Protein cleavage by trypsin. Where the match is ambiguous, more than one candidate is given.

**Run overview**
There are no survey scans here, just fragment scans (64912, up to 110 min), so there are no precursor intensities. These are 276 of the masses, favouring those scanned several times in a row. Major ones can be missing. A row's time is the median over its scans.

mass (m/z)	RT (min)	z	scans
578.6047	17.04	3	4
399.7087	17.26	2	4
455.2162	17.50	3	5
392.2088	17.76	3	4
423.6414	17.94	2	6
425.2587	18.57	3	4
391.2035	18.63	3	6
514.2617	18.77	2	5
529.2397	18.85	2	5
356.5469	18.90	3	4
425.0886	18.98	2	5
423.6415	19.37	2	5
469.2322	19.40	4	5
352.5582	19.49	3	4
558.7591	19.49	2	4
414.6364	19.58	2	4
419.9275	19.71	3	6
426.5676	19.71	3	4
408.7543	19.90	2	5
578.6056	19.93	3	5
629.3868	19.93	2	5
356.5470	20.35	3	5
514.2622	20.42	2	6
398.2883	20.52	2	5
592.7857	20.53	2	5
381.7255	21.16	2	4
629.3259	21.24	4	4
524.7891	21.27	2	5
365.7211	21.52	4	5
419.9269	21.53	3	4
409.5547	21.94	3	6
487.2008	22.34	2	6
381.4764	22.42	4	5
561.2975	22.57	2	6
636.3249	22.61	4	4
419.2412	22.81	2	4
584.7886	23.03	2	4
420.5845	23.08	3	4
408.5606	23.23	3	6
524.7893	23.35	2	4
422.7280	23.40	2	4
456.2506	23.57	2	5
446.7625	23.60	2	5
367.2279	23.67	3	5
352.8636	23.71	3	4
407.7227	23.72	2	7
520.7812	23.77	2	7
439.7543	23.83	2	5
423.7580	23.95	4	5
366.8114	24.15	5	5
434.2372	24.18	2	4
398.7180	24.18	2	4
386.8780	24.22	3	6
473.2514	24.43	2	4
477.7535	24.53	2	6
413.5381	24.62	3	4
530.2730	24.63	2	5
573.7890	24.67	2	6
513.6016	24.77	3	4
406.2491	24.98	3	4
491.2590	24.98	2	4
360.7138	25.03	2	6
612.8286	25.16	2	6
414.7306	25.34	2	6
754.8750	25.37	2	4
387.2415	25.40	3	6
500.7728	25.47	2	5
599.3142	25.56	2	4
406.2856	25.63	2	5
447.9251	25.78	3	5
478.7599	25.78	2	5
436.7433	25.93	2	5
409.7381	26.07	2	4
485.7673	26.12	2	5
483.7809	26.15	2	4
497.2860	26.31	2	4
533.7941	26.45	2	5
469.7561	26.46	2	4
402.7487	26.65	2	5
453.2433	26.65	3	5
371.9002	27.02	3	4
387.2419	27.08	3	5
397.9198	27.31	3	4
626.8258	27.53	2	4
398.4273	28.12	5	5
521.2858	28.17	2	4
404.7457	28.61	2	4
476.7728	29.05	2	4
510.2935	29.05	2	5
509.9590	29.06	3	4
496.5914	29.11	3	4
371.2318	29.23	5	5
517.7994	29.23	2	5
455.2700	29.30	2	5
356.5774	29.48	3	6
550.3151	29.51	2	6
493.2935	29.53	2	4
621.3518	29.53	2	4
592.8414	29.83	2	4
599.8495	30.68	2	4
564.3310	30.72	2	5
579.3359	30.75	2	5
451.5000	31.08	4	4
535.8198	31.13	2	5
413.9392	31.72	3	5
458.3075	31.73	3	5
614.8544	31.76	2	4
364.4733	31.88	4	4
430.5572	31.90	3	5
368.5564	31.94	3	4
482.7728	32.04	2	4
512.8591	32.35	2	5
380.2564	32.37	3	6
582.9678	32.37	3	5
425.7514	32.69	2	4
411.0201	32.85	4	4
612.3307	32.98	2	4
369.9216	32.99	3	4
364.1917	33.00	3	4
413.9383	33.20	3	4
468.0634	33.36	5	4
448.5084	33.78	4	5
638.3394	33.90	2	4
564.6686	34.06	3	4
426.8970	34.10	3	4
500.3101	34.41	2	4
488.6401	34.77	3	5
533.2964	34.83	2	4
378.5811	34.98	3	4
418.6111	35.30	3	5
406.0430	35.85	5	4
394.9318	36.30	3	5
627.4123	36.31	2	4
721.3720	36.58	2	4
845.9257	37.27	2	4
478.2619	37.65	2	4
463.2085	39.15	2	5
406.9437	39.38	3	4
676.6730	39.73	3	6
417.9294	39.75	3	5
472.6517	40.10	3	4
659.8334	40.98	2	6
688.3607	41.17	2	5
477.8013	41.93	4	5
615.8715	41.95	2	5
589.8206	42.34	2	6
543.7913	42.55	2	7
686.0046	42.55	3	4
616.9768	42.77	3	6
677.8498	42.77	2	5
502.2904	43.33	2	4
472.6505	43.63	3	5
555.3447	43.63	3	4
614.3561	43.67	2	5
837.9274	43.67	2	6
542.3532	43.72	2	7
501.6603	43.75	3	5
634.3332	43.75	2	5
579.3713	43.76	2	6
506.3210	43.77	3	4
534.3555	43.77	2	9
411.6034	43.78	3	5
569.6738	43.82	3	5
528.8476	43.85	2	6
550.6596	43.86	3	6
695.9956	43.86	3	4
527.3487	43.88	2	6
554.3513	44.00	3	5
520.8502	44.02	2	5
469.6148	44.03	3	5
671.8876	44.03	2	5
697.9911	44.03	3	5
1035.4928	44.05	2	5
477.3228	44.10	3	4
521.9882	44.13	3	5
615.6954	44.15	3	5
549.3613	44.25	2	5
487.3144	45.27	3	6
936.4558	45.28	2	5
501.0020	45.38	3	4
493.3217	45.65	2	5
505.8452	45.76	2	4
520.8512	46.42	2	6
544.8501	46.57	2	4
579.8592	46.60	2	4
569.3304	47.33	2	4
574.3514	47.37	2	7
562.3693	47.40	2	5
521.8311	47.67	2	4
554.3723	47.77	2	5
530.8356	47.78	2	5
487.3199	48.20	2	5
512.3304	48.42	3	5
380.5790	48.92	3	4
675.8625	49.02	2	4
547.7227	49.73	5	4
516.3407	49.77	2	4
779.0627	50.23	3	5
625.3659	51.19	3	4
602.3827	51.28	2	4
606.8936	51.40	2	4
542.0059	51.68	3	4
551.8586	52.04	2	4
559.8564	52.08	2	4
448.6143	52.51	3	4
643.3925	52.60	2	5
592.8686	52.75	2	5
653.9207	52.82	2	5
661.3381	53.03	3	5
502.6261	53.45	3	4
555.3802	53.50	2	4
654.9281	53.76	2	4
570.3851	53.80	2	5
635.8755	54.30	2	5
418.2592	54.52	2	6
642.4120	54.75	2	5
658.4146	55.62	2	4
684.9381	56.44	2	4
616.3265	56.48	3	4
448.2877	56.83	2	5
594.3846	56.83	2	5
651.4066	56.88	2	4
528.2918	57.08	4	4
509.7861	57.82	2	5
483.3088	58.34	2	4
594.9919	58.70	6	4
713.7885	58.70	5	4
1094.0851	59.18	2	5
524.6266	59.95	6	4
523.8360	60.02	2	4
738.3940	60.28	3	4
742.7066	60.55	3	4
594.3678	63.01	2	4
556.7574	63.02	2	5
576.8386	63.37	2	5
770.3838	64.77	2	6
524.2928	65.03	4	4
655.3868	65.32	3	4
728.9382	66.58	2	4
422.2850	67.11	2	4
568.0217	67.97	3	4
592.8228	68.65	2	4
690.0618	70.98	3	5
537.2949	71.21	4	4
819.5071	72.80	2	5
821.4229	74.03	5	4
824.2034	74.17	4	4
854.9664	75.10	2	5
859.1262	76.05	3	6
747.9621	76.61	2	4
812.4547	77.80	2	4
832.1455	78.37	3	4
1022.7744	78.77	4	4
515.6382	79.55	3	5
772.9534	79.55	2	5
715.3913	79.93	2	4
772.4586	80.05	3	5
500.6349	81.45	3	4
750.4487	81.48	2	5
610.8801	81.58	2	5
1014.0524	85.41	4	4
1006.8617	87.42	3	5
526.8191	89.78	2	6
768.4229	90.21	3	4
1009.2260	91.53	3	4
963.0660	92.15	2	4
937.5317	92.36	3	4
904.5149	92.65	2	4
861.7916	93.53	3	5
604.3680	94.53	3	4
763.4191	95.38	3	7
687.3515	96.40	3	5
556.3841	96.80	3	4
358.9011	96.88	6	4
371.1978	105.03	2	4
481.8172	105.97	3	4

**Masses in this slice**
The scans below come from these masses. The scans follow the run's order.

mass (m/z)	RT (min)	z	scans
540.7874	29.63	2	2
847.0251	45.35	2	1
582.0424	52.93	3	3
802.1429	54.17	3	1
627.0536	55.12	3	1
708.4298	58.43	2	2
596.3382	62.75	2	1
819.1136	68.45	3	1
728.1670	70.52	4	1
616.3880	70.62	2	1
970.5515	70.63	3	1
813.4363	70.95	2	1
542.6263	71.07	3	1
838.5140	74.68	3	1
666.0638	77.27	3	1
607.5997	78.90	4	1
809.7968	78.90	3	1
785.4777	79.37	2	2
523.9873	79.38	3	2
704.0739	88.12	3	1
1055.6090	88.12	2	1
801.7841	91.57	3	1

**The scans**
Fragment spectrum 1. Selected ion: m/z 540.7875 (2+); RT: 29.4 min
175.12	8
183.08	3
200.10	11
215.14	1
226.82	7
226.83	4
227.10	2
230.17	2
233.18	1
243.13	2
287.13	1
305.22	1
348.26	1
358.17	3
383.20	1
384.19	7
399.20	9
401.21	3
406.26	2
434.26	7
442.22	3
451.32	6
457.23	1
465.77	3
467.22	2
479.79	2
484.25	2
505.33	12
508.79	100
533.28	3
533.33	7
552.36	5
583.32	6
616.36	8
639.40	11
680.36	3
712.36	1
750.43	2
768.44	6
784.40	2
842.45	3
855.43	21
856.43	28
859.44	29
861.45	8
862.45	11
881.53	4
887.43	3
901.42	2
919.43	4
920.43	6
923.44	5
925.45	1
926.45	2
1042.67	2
Call: not identified

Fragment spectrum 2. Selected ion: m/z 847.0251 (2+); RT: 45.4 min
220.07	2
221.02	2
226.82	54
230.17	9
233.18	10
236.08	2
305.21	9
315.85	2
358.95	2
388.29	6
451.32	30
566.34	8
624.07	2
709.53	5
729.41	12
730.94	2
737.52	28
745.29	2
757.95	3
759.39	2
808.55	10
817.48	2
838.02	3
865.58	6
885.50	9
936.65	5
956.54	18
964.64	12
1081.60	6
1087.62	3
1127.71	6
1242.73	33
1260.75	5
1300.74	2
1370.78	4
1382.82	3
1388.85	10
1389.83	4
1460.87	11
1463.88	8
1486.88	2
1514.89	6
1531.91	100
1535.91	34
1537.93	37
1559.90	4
Call: [TMTpro]-K[TMTpro]AGVYDK[TMTpro]
How sure: almost certain
Annotated peaks:
  451.32 y1
  566.34 y2
  729.41 y3
  885.50 y5
  956.54 y6
  737.52 b1
  808.55 b2
  865.58 b3
  964.64 b4
  1127.71 b5
  1242.73 b6
  709.53 a1
  936.65 a4
  838.02 parent-H2O^2
  305.21 intact tag

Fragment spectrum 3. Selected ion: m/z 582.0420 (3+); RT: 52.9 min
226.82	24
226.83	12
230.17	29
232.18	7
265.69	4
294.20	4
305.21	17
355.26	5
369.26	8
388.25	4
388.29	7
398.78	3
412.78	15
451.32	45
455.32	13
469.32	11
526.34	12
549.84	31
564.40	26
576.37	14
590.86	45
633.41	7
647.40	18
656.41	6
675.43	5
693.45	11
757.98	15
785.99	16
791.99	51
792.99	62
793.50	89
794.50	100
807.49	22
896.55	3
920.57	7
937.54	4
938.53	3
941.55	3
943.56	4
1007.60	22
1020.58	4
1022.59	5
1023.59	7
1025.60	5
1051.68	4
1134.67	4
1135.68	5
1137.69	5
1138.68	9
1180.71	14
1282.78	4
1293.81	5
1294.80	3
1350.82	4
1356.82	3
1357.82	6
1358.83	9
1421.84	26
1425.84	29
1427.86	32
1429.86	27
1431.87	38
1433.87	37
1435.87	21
Call: [TMTpro]-K[TMTpro]SLNEIK[TMTpro]
How sure: almost certain
Annotated peaks:
  451.32 y1
  564.40 y2
  693.45 y3
  807.49 y4
  920.57 y5
  1007.60 y6
  369.26 b1^2
  412.78 b2^2
  469.32 b3^2
  1051.68 b4
  526.34 b4^2
  1180.71 b5
  590.86 b5^2
  1293.81 b6
  647.40 b6^2
  675.43 y3-H2O
  576.37 parent-NH3^3
  305.21 intact tag

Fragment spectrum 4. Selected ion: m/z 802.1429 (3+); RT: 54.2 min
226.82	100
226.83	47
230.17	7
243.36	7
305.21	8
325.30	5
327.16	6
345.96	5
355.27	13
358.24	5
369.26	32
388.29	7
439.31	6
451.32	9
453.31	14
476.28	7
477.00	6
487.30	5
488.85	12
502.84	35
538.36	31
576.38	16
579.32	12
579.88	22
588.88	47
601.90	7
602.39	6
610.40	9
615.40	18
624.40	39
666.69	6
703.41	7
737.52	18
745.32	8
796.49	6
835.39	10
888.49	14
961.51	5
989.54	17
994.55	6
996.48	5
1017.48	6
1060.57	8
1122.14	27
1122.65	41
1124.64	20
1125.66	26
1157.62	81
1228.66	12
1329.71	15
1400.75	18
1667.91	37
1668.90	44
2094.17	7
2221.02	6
Call: [TMTpro]-K[TMTpro]PAVATAPATGQVQSLTR
How sure: almost certain
Annotated peaks:
  476.28 y4
  703.41 y6
  888.49 y8
  989.54 y9
  1060.57 y10
  1157.62 y11
  579.32 y11^2
  1228.66 y12
  1329.71 y13
  1400.75 y14
  1667.91 y17
  737.52 b1
  369.26 b1^2
  453.31 b3^2
  502.84 b4^2
  538.36 b5^2
  588.88 b6^2
  624.40 b7^2
  579.88 b6-H2O^2
  615.40 b7-H2O^2
  305.21 intact tag
  1668.90 y17 iso1

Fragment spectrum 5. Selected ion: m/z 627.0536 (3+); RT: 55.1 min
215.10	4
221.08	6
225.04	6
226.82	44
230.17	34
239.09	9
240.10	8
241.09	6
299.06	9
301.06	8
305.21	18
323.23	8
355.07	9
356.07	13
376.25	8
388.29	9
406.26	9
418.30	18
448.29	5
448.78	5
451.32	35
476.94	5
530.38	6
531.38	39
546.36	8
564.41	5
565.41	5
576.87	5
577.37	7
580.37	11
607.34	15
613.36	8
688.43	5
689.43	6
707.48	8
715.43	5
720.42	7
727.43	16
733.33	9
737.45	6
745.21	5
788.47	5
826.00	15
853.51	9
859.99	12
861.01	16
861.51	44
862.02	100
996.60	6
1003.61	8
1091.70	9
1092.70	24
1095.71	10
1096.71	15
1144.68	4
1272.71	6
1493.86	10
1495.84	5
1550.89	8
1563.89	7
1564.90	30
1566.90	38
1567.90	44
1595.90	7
Call: [TMTpro]-TSNIK[TMTpro]FEK[TMTpro]
How sure: highly likely
Annotated peaks:
  451.32 y1
  580.37 y2
  727.43 y3
  737.45 y7^2
  406.26 b1
  607.34 b3
  720.42 b4
  576.87 b5^2
  305.21 intact tag

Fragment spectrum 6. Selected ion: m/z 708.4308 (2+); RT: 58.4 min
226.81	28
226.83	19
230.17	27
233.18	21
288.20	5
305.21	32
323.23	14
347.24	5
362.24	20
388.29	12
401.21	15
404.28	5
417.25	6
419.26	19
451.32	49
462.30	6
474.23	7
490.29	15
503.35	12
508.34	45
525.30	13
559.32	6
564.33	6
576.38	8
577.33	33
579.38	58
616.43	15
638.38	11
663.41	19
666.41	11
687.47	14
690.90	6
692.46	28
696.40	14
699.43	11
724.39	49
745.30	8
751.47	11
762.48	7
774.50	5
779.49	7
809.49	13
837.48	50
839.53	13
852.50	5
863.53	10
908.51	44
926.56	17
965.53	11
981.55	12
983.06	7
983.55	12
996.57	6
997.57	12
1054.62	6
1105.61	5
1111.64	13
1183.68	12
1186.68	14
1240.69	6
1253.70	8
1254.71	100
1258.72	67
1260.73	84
Call: [TMTpro]-GGASFIAGK[TMTpro]
How sure: almost certain
Annotated peaks:
  451.32 y1
  508.34 y2
  579.38 y3
  692.46 y4
  839.53 y5
  926.56 y6
  1054.62 y8
  362.24 b1
  419.26 b2
  490.29 b3
  577.33 b4
  724.39 b5
  837.48 b6
  908.51 b7
  965.53 b8
  559.32 b4-H2O
  462.30 a3
  696.40 a5
  809.49 a6
  699.43 parent-H2O^2
  305.21 intact tag

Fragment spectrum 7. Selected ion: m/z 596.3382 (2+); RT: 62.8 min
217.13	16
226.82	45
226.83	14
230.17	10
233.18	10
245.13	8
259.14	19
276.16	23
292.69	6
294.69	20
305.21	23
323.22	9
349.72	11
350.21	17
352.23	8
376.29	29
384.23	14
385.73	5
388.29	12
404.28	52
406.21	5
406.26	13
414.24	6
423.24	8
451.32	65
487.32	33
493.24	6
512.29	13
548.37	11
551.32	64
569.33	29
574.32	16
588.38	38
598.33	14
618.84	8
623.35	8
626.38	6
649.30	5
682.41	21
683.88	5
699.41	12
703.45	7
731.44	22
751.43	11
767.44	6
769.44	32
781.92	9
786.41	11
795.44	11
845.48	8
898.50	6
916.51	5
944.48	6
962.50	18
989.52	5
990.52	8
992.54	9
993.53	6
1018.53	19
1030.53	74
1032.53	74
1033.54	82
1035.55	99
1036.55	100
Call: [TMTpro]-TYLSFTR
How sure: almost certain
Annotated peaks:
  276.16 y2
  423.24 y3
  623.35 y5
  786.41 y6
  406.26 b1
  569.33 b2
  682.41 b3
  769.44 b4
  916.51 b5
  259.14 y2-NH3
  406.21 y3-NH3
  493.24 y4-NH3
  551.32 b2-H2O
  751.43 b4-H2O
  898.50 b5-H2O
  305.21 intact tag

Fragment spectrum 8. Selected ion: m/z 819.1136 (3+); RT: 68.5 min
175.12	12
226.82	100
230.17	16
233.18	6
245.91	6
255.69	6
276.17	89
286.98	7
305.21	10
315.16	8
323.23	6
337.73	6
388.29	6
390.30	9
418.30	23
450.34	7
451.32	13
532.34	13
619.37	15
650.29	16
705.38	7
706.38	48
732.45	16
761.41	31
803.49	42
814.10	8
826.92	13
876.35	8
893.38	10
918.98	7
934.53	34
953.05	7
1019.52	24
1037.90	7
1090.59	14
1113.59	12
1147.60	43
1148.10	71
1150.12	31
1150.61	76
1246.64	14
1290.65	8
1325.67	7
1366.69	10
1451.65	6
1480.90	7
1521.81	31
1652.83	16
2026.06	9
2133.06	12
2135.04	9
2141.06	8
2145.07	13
Call: [TMTpro]-INSLAMPVK[TMTpro]NEVC[Carbamidomethyl]DTR
How sure: almost certain
Annotated peaks:
  175.12 y1
  276.17 y2
  650.29 y5
  893.38 y7
  1325.67 y8
  1521.81 y10
  761.41 y10^2
  1652.83 y11
  826.92 y11^2
  918.98 y13^2
  1019.52 y15^2
  418.30 b1
  532.34 b2
  619.37 b3
  732.45 b4
  803.49 b5
  934.53 b6
  953.05 b12^2
  1090.59 b14^2
  876.35 y7-NH3
  390.30 a1
  315.16 internal NSL
  305.21 intact tag

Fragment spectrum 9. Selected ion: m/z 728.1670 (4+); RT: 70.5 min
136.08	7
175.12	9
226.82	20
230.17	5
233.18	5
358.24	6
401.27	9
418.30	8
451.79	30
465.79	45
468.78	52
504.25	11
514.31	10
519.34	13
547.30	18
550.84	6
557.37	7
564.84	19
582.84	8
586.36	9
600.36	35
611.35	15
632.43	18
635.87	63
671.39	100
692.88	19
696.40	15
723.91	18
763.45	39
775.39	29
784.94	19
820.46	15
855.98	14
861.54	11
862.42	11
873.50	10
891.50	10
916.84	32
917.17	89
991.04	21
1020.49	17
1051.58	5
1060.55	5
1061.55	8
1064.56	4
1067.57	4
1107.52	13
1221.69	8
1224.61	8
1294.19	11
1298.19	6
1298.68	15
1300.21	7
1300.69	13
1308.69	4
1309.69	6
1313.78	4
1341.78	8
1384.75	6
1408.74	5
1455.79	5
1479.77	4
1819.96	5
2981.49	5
Call: [TMTpro]-RIINEPTAAALAYGLDK[TMTpro]GTGNR
How sure: highly likely
Annotated peaks:
  175.12 y1
  504.25 y5
  468.78 y6^2
  1051.58 y7
  582.84 y8^2
  1221.69 y9
  611.35 y9^2
  1384.75 y10
  692.88 y10^2
  1455.79 y11
  784.94 y12^2
  820.46 y13^2
  855.98 y14^2
  891.50 y15^2
  401.27 b4^2
  465.79 b5^2
  514.31 b6^2
  564.84 b7^2
  600.36 b8^2
  635.87 b9^2
  1341.78 b10
  671.39 b10^2
  763.45 b12^2
  873.50 b14^2
  557.37 b2-NH3
  1313.78 a10
  723.91 parent-NH3^4
  136.08 immonium Y

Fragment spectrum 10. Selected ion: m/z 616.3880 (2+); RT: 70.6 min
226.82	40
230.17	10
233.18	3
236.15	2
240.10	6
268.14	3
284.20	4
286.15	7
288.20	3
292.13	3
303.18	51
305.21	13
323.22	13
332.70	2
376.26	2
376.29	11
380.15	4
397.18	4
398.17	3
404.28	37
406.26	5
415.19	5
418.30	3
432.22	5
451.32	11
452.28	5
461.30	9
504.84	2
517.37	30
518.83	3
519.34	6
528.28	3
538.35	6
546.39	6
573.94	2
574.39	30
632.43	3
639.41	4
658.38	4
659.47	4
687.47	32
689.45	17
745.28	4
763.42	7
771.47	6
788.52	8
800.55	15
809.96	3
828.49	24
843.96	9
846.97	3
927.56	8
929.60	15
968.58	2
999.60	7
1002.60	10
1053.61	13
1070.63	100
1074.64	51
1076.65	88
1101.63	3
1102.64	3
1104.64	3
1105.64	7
Call: [TMTpro]-VGILLEQR
How sure: almost certain
Annotated peaks:
  303.18 y2
  432.22 y3
  658.38 y5
  771.47 y6
  828.49 y7
  404.28 b1
  461.30 b2
  574.39 b3
  687.47 b4
  800.55 b5
  929.60 b6
  286.15 y2-NH3
  415.19 y3-NH3
  528.28 y4-NH3
  376.29 a1
  546.39 a3
  284.20 internal GIL
  305.21 intact tag

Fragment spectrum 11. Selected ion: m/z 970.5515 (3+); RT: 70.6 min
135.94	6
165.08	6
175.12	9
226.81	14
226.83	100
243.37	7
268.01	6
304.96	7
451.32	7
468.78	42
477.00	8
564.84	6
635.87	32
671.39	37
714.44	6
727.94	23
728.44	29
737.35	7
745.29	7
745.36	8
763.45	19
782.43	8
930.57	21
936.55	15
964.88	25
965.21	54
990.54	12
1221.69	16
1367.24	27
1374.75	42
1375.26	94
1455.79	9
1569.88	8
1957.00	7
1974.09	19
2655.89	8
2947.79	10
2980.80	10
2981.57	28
Same neutral mass as scan 9, at another charge and at about the same time. Shared peaks include that scan's b7^2, b9^2, b10^2, b12^2, y1, y6^2, y9 and y11.
Call: [TMTpro]-RIINEPTAAALAYGLDK[TMTpro]GTGNR
How sure: highly likely
Annotated peaks:
  175.12 y1
  936.55 y6
  468.78 y6^2
  1221.69 y9
  1455.79 y11
  990.54 y17^2
  930.57 b5
  564.84 b7^2
  635.87 b9^2
  671.39 b10^2
  727.94 b11^2
  763.45 b12^2
  1974.09 b16
  964.88 parent-NH3^3
  728.44 b11^2 iso1
  965.21 parent-NH3^3 iso1

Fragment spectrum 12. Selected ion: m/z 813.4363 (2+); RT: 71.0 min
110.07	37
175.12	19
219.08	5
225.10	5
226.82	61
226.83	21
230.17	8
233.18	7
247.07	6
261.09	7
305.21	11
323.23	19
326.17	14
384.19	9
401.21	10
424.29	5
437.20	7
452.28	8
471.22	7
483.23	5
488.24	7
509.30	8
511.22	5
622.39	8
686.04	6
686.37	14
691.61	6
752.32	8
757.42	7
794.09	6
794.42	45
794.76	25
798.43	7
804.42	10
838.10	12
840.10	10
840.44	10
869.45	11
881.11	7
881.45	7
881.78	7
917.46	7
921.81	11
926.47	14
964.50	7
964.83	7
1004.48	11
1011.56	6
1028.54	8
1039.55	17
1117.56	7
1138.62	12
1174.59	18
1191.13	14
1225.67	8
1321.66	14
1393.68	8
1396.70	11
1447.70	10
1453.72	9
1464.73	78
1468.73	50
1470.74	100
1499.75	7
Call: [TMTpro]-FGLSC[Carbamidomethyl]GLVSPER
How sure: almost certain
Annotated peaks:
  175.12 y1
  401.21 y3
  488.24 y4
  757.42 y7
  917.46 y8
  1004.48 y9
  1117.56 y10
  1174.59 y11
  452.28 b1
  509.30 b2
  622.39 b3
  869.45 b5
  926.47 b6
  1039.55 b7
  1138.62 b8
  1225.67 b9
  384.19 y3-NH3
  471.22 y4-NH3
  424.29 a1
  1011.56 a7
  804.42 parent-H2O^2
  305.21 intact tag

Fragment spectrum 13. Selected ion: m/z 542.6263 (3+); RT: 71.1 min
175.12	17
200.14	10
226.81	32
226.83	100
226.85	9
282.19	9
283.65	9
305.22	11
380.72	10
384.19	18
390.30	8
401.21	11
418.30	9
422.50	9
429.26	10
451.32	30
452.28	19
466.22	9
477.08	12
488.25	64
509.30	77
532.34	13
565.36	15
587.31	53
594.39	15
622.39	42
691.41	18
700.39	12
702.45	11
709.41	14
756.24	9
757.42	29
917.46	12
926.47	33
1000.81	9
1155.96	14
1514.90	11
The same neutral mass as scan 12, at another charge and at about the same time. The peaks in common include that scan's b2, b3, b6, y1, y3, y4, y7 and y8.
Call: [TMTpro]-FGLSC[Carbamidomethyl]GLVSPER
How sure: almost certain
Annotated peaks:
  175.12 y1
  401.21 y3
  488.25 y4
  587.31 y5
  700.39 y6
  757.42 y7
  917.46 y8
  452.28 b1
  509.30 b2
  622.39 b3
  709.41 b4
  926.47 b6
  384.19 y3-NH3
  691.41 b4-H2O
  594.39 a3
  305.22 intact tag

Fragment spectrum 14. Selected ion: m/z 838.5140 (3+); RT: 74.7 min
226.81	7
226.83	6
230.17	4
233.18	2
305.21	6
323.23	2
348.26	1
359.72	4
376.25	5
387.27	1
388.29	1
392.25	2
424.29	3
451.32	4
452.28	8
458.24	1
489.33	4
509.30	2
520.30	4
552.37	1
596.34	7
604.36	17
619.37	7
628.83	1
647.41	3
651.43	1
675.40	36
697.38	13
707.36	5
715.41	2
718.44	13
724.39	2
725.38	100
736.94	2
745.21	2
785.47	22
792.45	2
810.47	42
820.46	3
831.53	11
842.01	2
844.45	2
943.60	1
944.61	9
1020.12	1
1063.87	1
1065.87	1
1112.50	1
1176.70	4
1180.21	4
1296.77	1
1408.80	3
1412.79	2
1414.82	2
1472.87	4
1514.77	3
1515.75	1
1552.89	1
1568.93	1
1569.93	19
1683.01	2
Call: [TMTpro]-SQVVLLPPVK[TMTpro]EQAEIVR
How sure: almost certain
Annotated peaks:
  387.27 y3
  715.41 y6
  844.45 y7
  1472.87 y10
  736.94 y10^2
  1569.93 y11
  785.47 y11^2
  1683.01 y12
  842.01 y12^2
  392.25 b1
  520.30 b2
  619.37 b3
  718.44 b4
  831.53 b5
  944.61 b6
  1552.89 y11-NH3
  305.21 intact tag

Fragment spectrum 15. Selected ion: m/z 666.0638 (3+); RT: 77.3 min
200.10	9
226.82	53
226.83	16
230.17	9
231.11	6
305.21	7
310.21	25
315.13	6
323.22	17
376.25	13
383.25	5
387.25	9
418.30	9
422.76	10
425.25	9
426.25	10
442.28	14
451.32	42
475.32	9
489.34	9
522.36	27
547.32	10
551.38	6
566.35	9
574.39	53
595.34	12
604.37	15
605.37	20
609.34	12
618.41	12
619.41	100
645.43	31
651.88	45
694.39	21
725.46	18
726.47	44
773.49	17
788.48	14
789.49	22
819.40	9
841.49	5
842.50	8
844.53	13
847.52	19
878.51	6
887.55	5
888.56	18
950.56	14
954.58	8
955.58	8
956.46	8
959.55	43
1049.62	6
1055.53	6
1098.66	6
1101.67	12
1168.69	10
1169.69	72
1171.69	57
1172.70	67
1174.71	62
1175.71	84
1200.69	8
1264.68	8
Call: [TMTpro]-LGVAQADFTGLPAK[TMTpro]
How sure: almost certain
Annotated peaks:
  451.32 y1
  522.36 y2
  619.41 y3
  310.21 y3^2
  418.30 b1
  475.32 b2
  574.39 b3
  645.43 b4
  773.49 b5
  844.53 b6
  959.55 b7
  1264.68 b10
  315.13 internal QAD
  305.21 intact tag
Likely co-fragmented peptide: [TMTpro]-AIDALVPIGR [z=2] - y4 442.28, b2 489.34, b3 604.37, y7 725.46, b5 788.48, b6 887.55

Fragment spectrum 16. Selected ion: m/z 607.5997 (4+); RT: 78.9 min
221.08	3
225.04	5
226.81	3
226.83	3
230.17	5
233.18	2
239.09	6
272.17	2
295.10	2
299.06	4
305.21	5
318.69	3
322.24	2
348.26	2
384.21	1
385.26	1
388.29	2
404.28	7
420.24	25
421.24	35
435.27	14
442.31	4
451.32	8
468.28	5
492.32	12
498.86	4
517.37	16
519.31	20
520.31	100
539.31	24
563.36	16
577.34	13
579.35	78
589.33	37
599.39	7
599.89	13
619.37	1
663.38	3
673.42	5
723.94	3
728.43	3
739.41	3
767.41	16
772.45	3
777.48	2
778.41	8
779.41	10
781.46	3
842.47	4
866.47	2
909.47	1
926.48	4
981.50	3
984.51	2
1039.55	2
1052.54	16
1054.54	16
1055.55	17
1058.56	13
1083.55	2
Call: [TMTpro]-YAPMVDTFSDLK[TMTpro]K[TMTpro]
How sure: highly likely
Annotated peaks:
  451.32 y1
  442.31 y2^2
  498.86 y3^2
  599.89 y5^2
  673.42 y6^2
  723.94 y7^2
  781.46 y8^2
  468.28 b1
  539.31 b2
  767.41 b4
  866.47 b5
  981.50 b6
  772.45 y8-H2O^2
  739.41 a4
  305.21 intact tag

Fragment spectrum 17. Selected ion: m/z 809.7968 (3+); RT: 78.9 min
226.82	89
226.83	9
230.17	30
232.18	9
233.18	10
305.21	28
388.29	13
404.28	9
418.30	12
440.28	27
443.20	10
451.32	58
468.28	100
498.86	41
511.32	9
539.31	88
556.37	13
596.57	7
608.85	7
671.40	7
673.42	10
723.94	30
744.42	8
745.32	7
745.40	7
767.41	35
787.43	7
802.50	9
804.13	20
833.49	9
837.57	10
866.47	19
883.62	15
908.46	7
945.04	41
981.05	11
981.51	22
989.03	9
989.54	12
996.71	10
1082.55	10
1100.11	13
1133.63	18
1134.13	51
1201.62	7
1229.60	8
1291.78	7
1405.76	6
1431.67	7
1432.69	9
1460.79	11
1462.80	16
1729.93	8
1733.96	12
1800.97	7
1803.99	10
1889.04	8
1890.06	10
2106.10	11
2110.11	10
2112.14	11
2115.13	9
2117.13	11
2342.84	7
The same neutral mass as scan 16, at another charge and at about the same time. Shared peaks include that scan's b2, b4, b5, b6, y1, y3^2, y6^2 and y7^2.
Call: [TMTpro]-YAPMVDTFSDLK[TMTpro]K[TMTpro]
How sure: almost certain
Annotated peaks:
  451.32 y1
  883.62 y2
  996.71 y3
  498.86 y3^2
  556.37 y4^2
  673.42 y6^2
  723.94 y7^2
  1889.04 y11
  945.04 y11^2
  468.28 b1
  539.31 b2
  767.41 b4
  866.47 b5
  981.51 b6
  1082.55 b7
  1229.60 b8
  1431.67 b10
  989.03 b12^2
  440.28 a1
  511.32 a2
  1201.62 a8
  804.13 parent-NH3^3
  443.20 internal PMVD
  305.21 intact tag
  989.54 b12^2 iso1
  1432.69 b10 iso1

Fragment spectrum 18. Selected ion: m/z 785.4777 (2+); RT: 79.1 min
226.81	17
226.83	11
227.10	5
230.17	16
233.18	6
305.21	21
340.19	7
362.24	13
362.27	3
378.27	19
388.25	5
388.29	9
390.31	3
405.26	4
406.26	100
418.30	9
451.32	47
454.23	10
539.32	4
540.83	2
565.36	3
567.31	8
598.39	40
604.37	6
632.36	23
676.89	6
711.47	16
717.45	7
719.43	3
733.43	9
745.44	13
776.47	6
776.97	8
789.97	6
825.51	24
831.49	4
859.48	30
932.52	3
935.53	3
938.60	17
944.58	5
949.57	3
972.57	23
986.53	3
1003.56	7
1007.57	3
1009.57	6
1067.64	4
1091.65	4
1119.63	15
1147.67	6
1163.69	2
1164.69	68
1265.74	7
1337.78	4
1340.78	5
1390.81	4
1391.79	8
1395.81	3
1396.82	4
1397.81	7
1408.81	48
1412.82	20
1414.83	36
Call: [TMTpro]-TPELNLFK[TMTpro]
How sure: almost certain
Annotated peaks:
  451.32 y1
  598.39 y2
  711.47 y3
  825.51 y4
  938.60 y5
  1067.64 y6
  1164.69 y7
  406.26 b1
  632.36 b3
  745.44 b4
  859.48 b5
  972.57 b6
  1119.63 b7
  1147.67 y7-NH3
  378.27 a1
  604.37 a3
  717.45 a4
  831.49 a5
  944.58 a6
  1091.65 a7
  776.47 parent-H2O^2
  776.97 parent-NH3^2
  227.10 internal PE
  340.19 internal PEL
  454.23 internal PELN
  567.31 internal PELNL
  305.21 intact tag

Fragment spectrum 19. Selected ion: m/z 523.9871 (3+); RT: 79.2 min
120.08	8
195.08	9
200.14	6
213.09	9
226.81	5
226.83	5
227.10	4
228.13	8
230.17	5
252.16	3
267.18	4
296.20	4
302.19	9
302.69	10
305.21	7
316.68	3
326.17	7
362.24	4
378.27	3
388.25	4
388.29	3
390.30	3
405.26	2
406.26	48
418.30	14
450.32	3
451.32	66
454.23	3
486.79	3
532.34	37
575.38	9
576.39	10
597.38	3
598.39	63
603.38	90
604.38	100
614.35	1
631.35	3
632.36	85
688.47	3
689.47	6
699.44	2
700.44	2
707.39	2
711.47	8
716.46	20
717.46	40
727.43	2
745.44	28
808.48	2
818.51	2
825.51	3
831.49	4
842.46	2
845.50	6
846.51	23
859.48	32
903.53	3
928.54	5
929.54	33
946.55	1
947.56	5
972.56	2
Same neutral mass as scan 18, at another charge and at about the same time. Recurring here: that scan's b3, b4, b5, b6, y1, y2, y3 and y4.
Call: [TMTpro]-TPELNLFK[TMTpro]
How sure: almost certain
Annotated peaks:
  451.32 y1
  598.39 y2
  711.47 y3
  825.51 y4
  406.26 b1
  632.36 b3
  745.44 b4
  859.48 b5
  972.56 b6
  808.48 y4-NH3
  614.35 b3-H2O
  727.43 b4-H2O
  842.46 b5-NH3
  378.27 a1
  831.49 a5
  454.23 internal PELN
  120.08 immonium F
  305.21 intact tag

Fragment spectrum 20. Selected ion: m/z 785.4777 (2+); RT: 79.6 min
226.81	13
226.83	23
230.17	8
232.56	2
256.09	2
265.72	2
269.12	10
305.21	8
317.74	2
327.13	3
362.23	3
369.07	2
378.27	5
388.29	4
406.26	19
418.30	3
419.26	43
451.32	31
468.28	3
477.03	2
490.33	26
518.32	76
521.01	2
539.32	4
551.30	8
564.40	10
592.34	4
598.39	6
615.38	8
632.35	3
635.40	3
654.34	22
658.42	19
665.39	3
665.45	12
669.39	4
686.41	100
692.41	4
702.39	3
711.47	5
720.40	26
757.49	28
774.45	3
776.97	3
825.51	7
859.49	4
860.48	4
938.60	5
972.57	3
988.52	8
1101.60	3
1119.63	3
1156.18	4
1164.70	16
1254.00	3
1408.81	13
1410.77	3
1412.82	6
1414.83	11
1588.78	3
The same precursor as scan 18 and at about the same time. Shared peaks include scan 18's b6, b7, y1, y2, y3, y4, y5 and y7.
Call: [TMTpro]-TPELNLFK[TMTpro]
How sure: almost certain
Annotated peaks:
  451.32 y1
  598.39 y2
  711.47 y3
  825.51 y4
  938.60 y5
  1164.70 y7
  406.26 b1
  632.35 b3
  859.49 b5
  972.57 b6
  1119.63 b7
  378.27 a1
  776.97 parent-NH3^2
  305.21 intact tag

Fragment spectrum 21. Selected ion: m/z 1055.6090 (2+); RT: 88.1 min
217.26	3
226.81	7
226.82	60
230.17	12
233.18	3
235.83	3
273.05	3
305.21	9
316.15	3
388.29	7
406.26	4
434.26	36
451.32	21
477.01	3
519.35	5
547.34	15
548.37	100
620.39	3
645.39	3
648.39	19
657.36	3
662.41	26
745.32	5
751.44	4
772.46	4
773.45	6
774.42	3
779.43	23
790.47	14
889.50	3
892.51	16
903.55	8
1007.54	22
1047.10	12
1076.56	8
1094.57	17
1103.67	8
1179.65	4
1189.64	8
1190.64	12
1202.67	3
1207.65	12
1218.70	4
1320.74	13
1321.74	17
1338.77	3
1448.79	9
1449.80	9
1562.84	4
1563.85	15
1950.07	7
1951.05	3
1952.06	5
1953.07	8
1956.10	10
Call: [TMTpro]-EITMLDSLLQNPK[TMTpro]
How sure: almost certain
Annotated peaks:
  451.32 y1
  548.37 y2
  662.41 y3
  790.47 y4
  903.55 y5
  1103.67 y7
  1218.70 y8
  1563.85 y11
  434.26 b1
  547.34 b2
  648.39 b3
  779.43 b4
  892.51 b5
  1007.54 b6
  1094.57 b7
  1207.65 b8
  1320.74 b9
  1448.79 b10
  1562.84 b11
  645.39 y3-NH3
  772.46 y4-H2O
  773.45 y4-NH3
  1076.56 b7-H2O
  1189.64 b8-H2O
  406.26 a1
  519.35 a2
  620.39 a3
  751.44 a4
  1047.10 parent-NH3^2
  316.15 internal LDS
  305.21 intact tag
  1321.74 b9 iso1
  1449.80 b10 iso1

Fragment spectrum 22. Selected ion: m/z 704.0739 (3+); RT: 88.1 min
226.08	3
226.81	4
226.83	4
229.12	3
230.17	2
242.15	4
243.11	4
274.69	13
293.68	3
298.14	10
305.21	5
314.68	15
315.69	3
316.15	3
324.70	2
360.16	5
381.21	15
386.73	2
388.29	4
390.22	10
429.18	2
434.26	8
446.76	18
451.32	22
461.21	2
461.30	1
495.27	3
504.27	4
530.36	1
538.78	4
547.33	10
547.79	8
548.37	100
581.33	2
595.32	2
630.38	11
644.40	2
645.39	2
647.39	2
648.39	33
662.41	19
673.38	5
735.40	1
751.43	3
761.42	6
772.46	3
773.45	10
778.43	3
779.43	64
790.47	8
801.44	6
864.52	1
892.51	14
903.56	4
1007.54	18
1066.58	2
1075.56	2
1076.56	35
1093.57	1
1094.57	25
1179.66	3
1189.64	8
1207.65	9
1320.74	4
Same neutral mass as scan 21, at another charge and at about the same time. Recurring here: that scan's b7, b8, b9, y1, y2, y3, y4 and y5.
Call: [TMTpro]-EITMLDSLLQNPK[TMTpro]
How sure: almost certain
Annotated peaks:
  451.32 y1
  548.37 y2
  274.69 y2^2
  662.41 y3
  790.47 y4
  903.56 y5
  434.26 b1
  648.39 b3
  779.43 b4
  892.51 b5
  1007.54 b6
  1094.57 b7
  1207.65 b8
  1320.74 b9
  530.36 y2-H2O
  644.40 y3-H2O
  645.39 y3-NH3
  772.46 y4-H2O
  773.45 y4-NH3
  630.38 b3-H2O
  761.42 b4-H2O
  1076.56 b7-H2O
  1189.64 b8-H2O
  751.43 a4
  864.52 a5
  1066.58 a7
  1179.66 a8
  229.12 internal LD
  242.15 internal LQ
  243.11 internal QN
  298.14 internal LDS-H2O
  316.15 internal LDS
  360.16 internal MLD
  461.21 internal TMLD
  305.21 intact tag

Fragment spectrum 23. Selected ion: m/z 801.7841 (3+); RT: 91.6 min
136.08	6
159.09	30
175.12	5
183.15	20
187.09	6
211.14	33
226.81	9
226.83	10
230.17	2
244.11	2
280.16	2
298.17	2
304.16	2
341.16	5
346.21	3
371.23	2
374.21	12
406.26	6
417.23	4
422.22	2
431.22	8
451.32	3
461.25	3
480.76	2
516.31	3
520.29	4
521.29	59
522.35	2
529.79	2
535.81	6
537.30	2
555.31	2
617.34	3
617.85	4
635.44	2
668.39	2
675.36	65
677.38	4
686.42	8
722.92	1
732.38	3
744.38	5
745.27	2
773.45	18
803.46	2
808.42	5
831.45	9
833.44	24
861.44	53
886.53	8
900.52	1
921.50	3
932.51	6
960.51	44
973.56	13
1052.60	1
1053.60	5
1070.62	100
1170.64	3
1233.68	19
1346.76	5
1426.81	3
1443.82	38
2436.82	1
Call: [TMTpro]-TDPGWVPLYPSISGLLVER
How sure: highly likely
Annotated peaks:
  175.12 y1
  304.16 y2
  516.31 y4
  686.42 y6
  773.45 y7
  886.53 y8
  973.56 y9
  1070.62 y10
  535.81 y10^2
  1233.68 y11
  617.34 y11^2
  1346.76 y12
  1443.82 y13
  406.26 b1
  521.29 b2
  675.36 b4
  861.44 b5
  960.51 b6
  1170.64 b8
  1052.60 y10-H2O
  1053.60 y10-NH3
  833.44 a5
  932.51 a6
  183.15 internal PL-CO
  211.14 internal PL
  244.11 internal GW
  280.16 internal PSI-H2O
  298.17 internal PSI
  341.16 internal PGW
  371.23 internal ISGL
  374.21 internal PLY
  555.31 internal PSISGL
  136.08 immonium Y
  159.09 immonium W
  617.85 y11^2 iso1

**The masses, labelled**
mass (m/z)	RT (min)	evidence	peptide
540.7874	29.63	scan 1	no label
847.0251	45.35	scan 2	[TMTpro]-K[TMTpro]AGVYDK[TMTpro]
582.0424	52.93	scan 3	[TMTpro]-K[TMTpro]SLNEIK[TMTpro]
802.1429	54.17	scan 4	[TMTpro]-K[TMTpro]PAVATAPATGQVQSLTR
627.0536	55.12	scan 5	[TMTpro]-TSNIK[TMTpro]FEK[TMTpro]
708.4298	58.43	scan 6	[TMTpro]-GGASFIAGK[TMTpro]
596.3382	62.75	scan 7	[TMTpro]-TYLSFTR
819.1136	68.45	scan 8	[TMTpro]-INSLAMPVK[TMTpro]NEVC[Carbamidomethyl]DTR
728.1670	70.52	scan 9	[TMTpro]-RIINEPTAAALAYGLDK[TMTpro]GTGNR
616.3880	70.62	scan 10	[TMTpro]-VGILLEQR
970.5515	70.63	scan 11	[TMTpro]-RIINEPTAAALAYGLDK[TMTpro]GTGNR
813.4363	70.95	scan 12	[TMTpro]-FGLSC[Carbamidomethyl]GLVSPER
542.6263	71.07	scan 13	[TMTpro]-FGLSC[Carbamidomethyl]GLVSPER
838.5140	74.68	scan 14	[TMTpro]-SQVVLLPPVK[TMTpro]EQAEIVR
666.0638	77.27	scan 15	[TMTpro]-LGVAQADFTGLPAK[TMTpro]
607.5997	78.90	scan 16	[TMTpro]-YAPMVDTFSDLK[TMTpro]K[TMTpro]
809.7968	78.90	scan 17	[TMTpro]-YAPMVDTFSDLK[TMTpro]K[TMTpro]
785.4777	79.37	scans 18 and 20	[TMTpro]-TPELNLFK[TMTpro]
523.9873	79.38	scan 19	[TMTpro]-TPELNLFK[TMTpro]
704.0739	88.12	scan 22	[TMTpro]-EITMLDSLLQNPK[TMTpro]
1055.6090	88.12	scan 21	[TMTpro]-EITMLDSLLQNPK[TMTpro]
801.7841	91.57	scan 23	[TMTpro]-TDPGWVPLYPSISGLLVER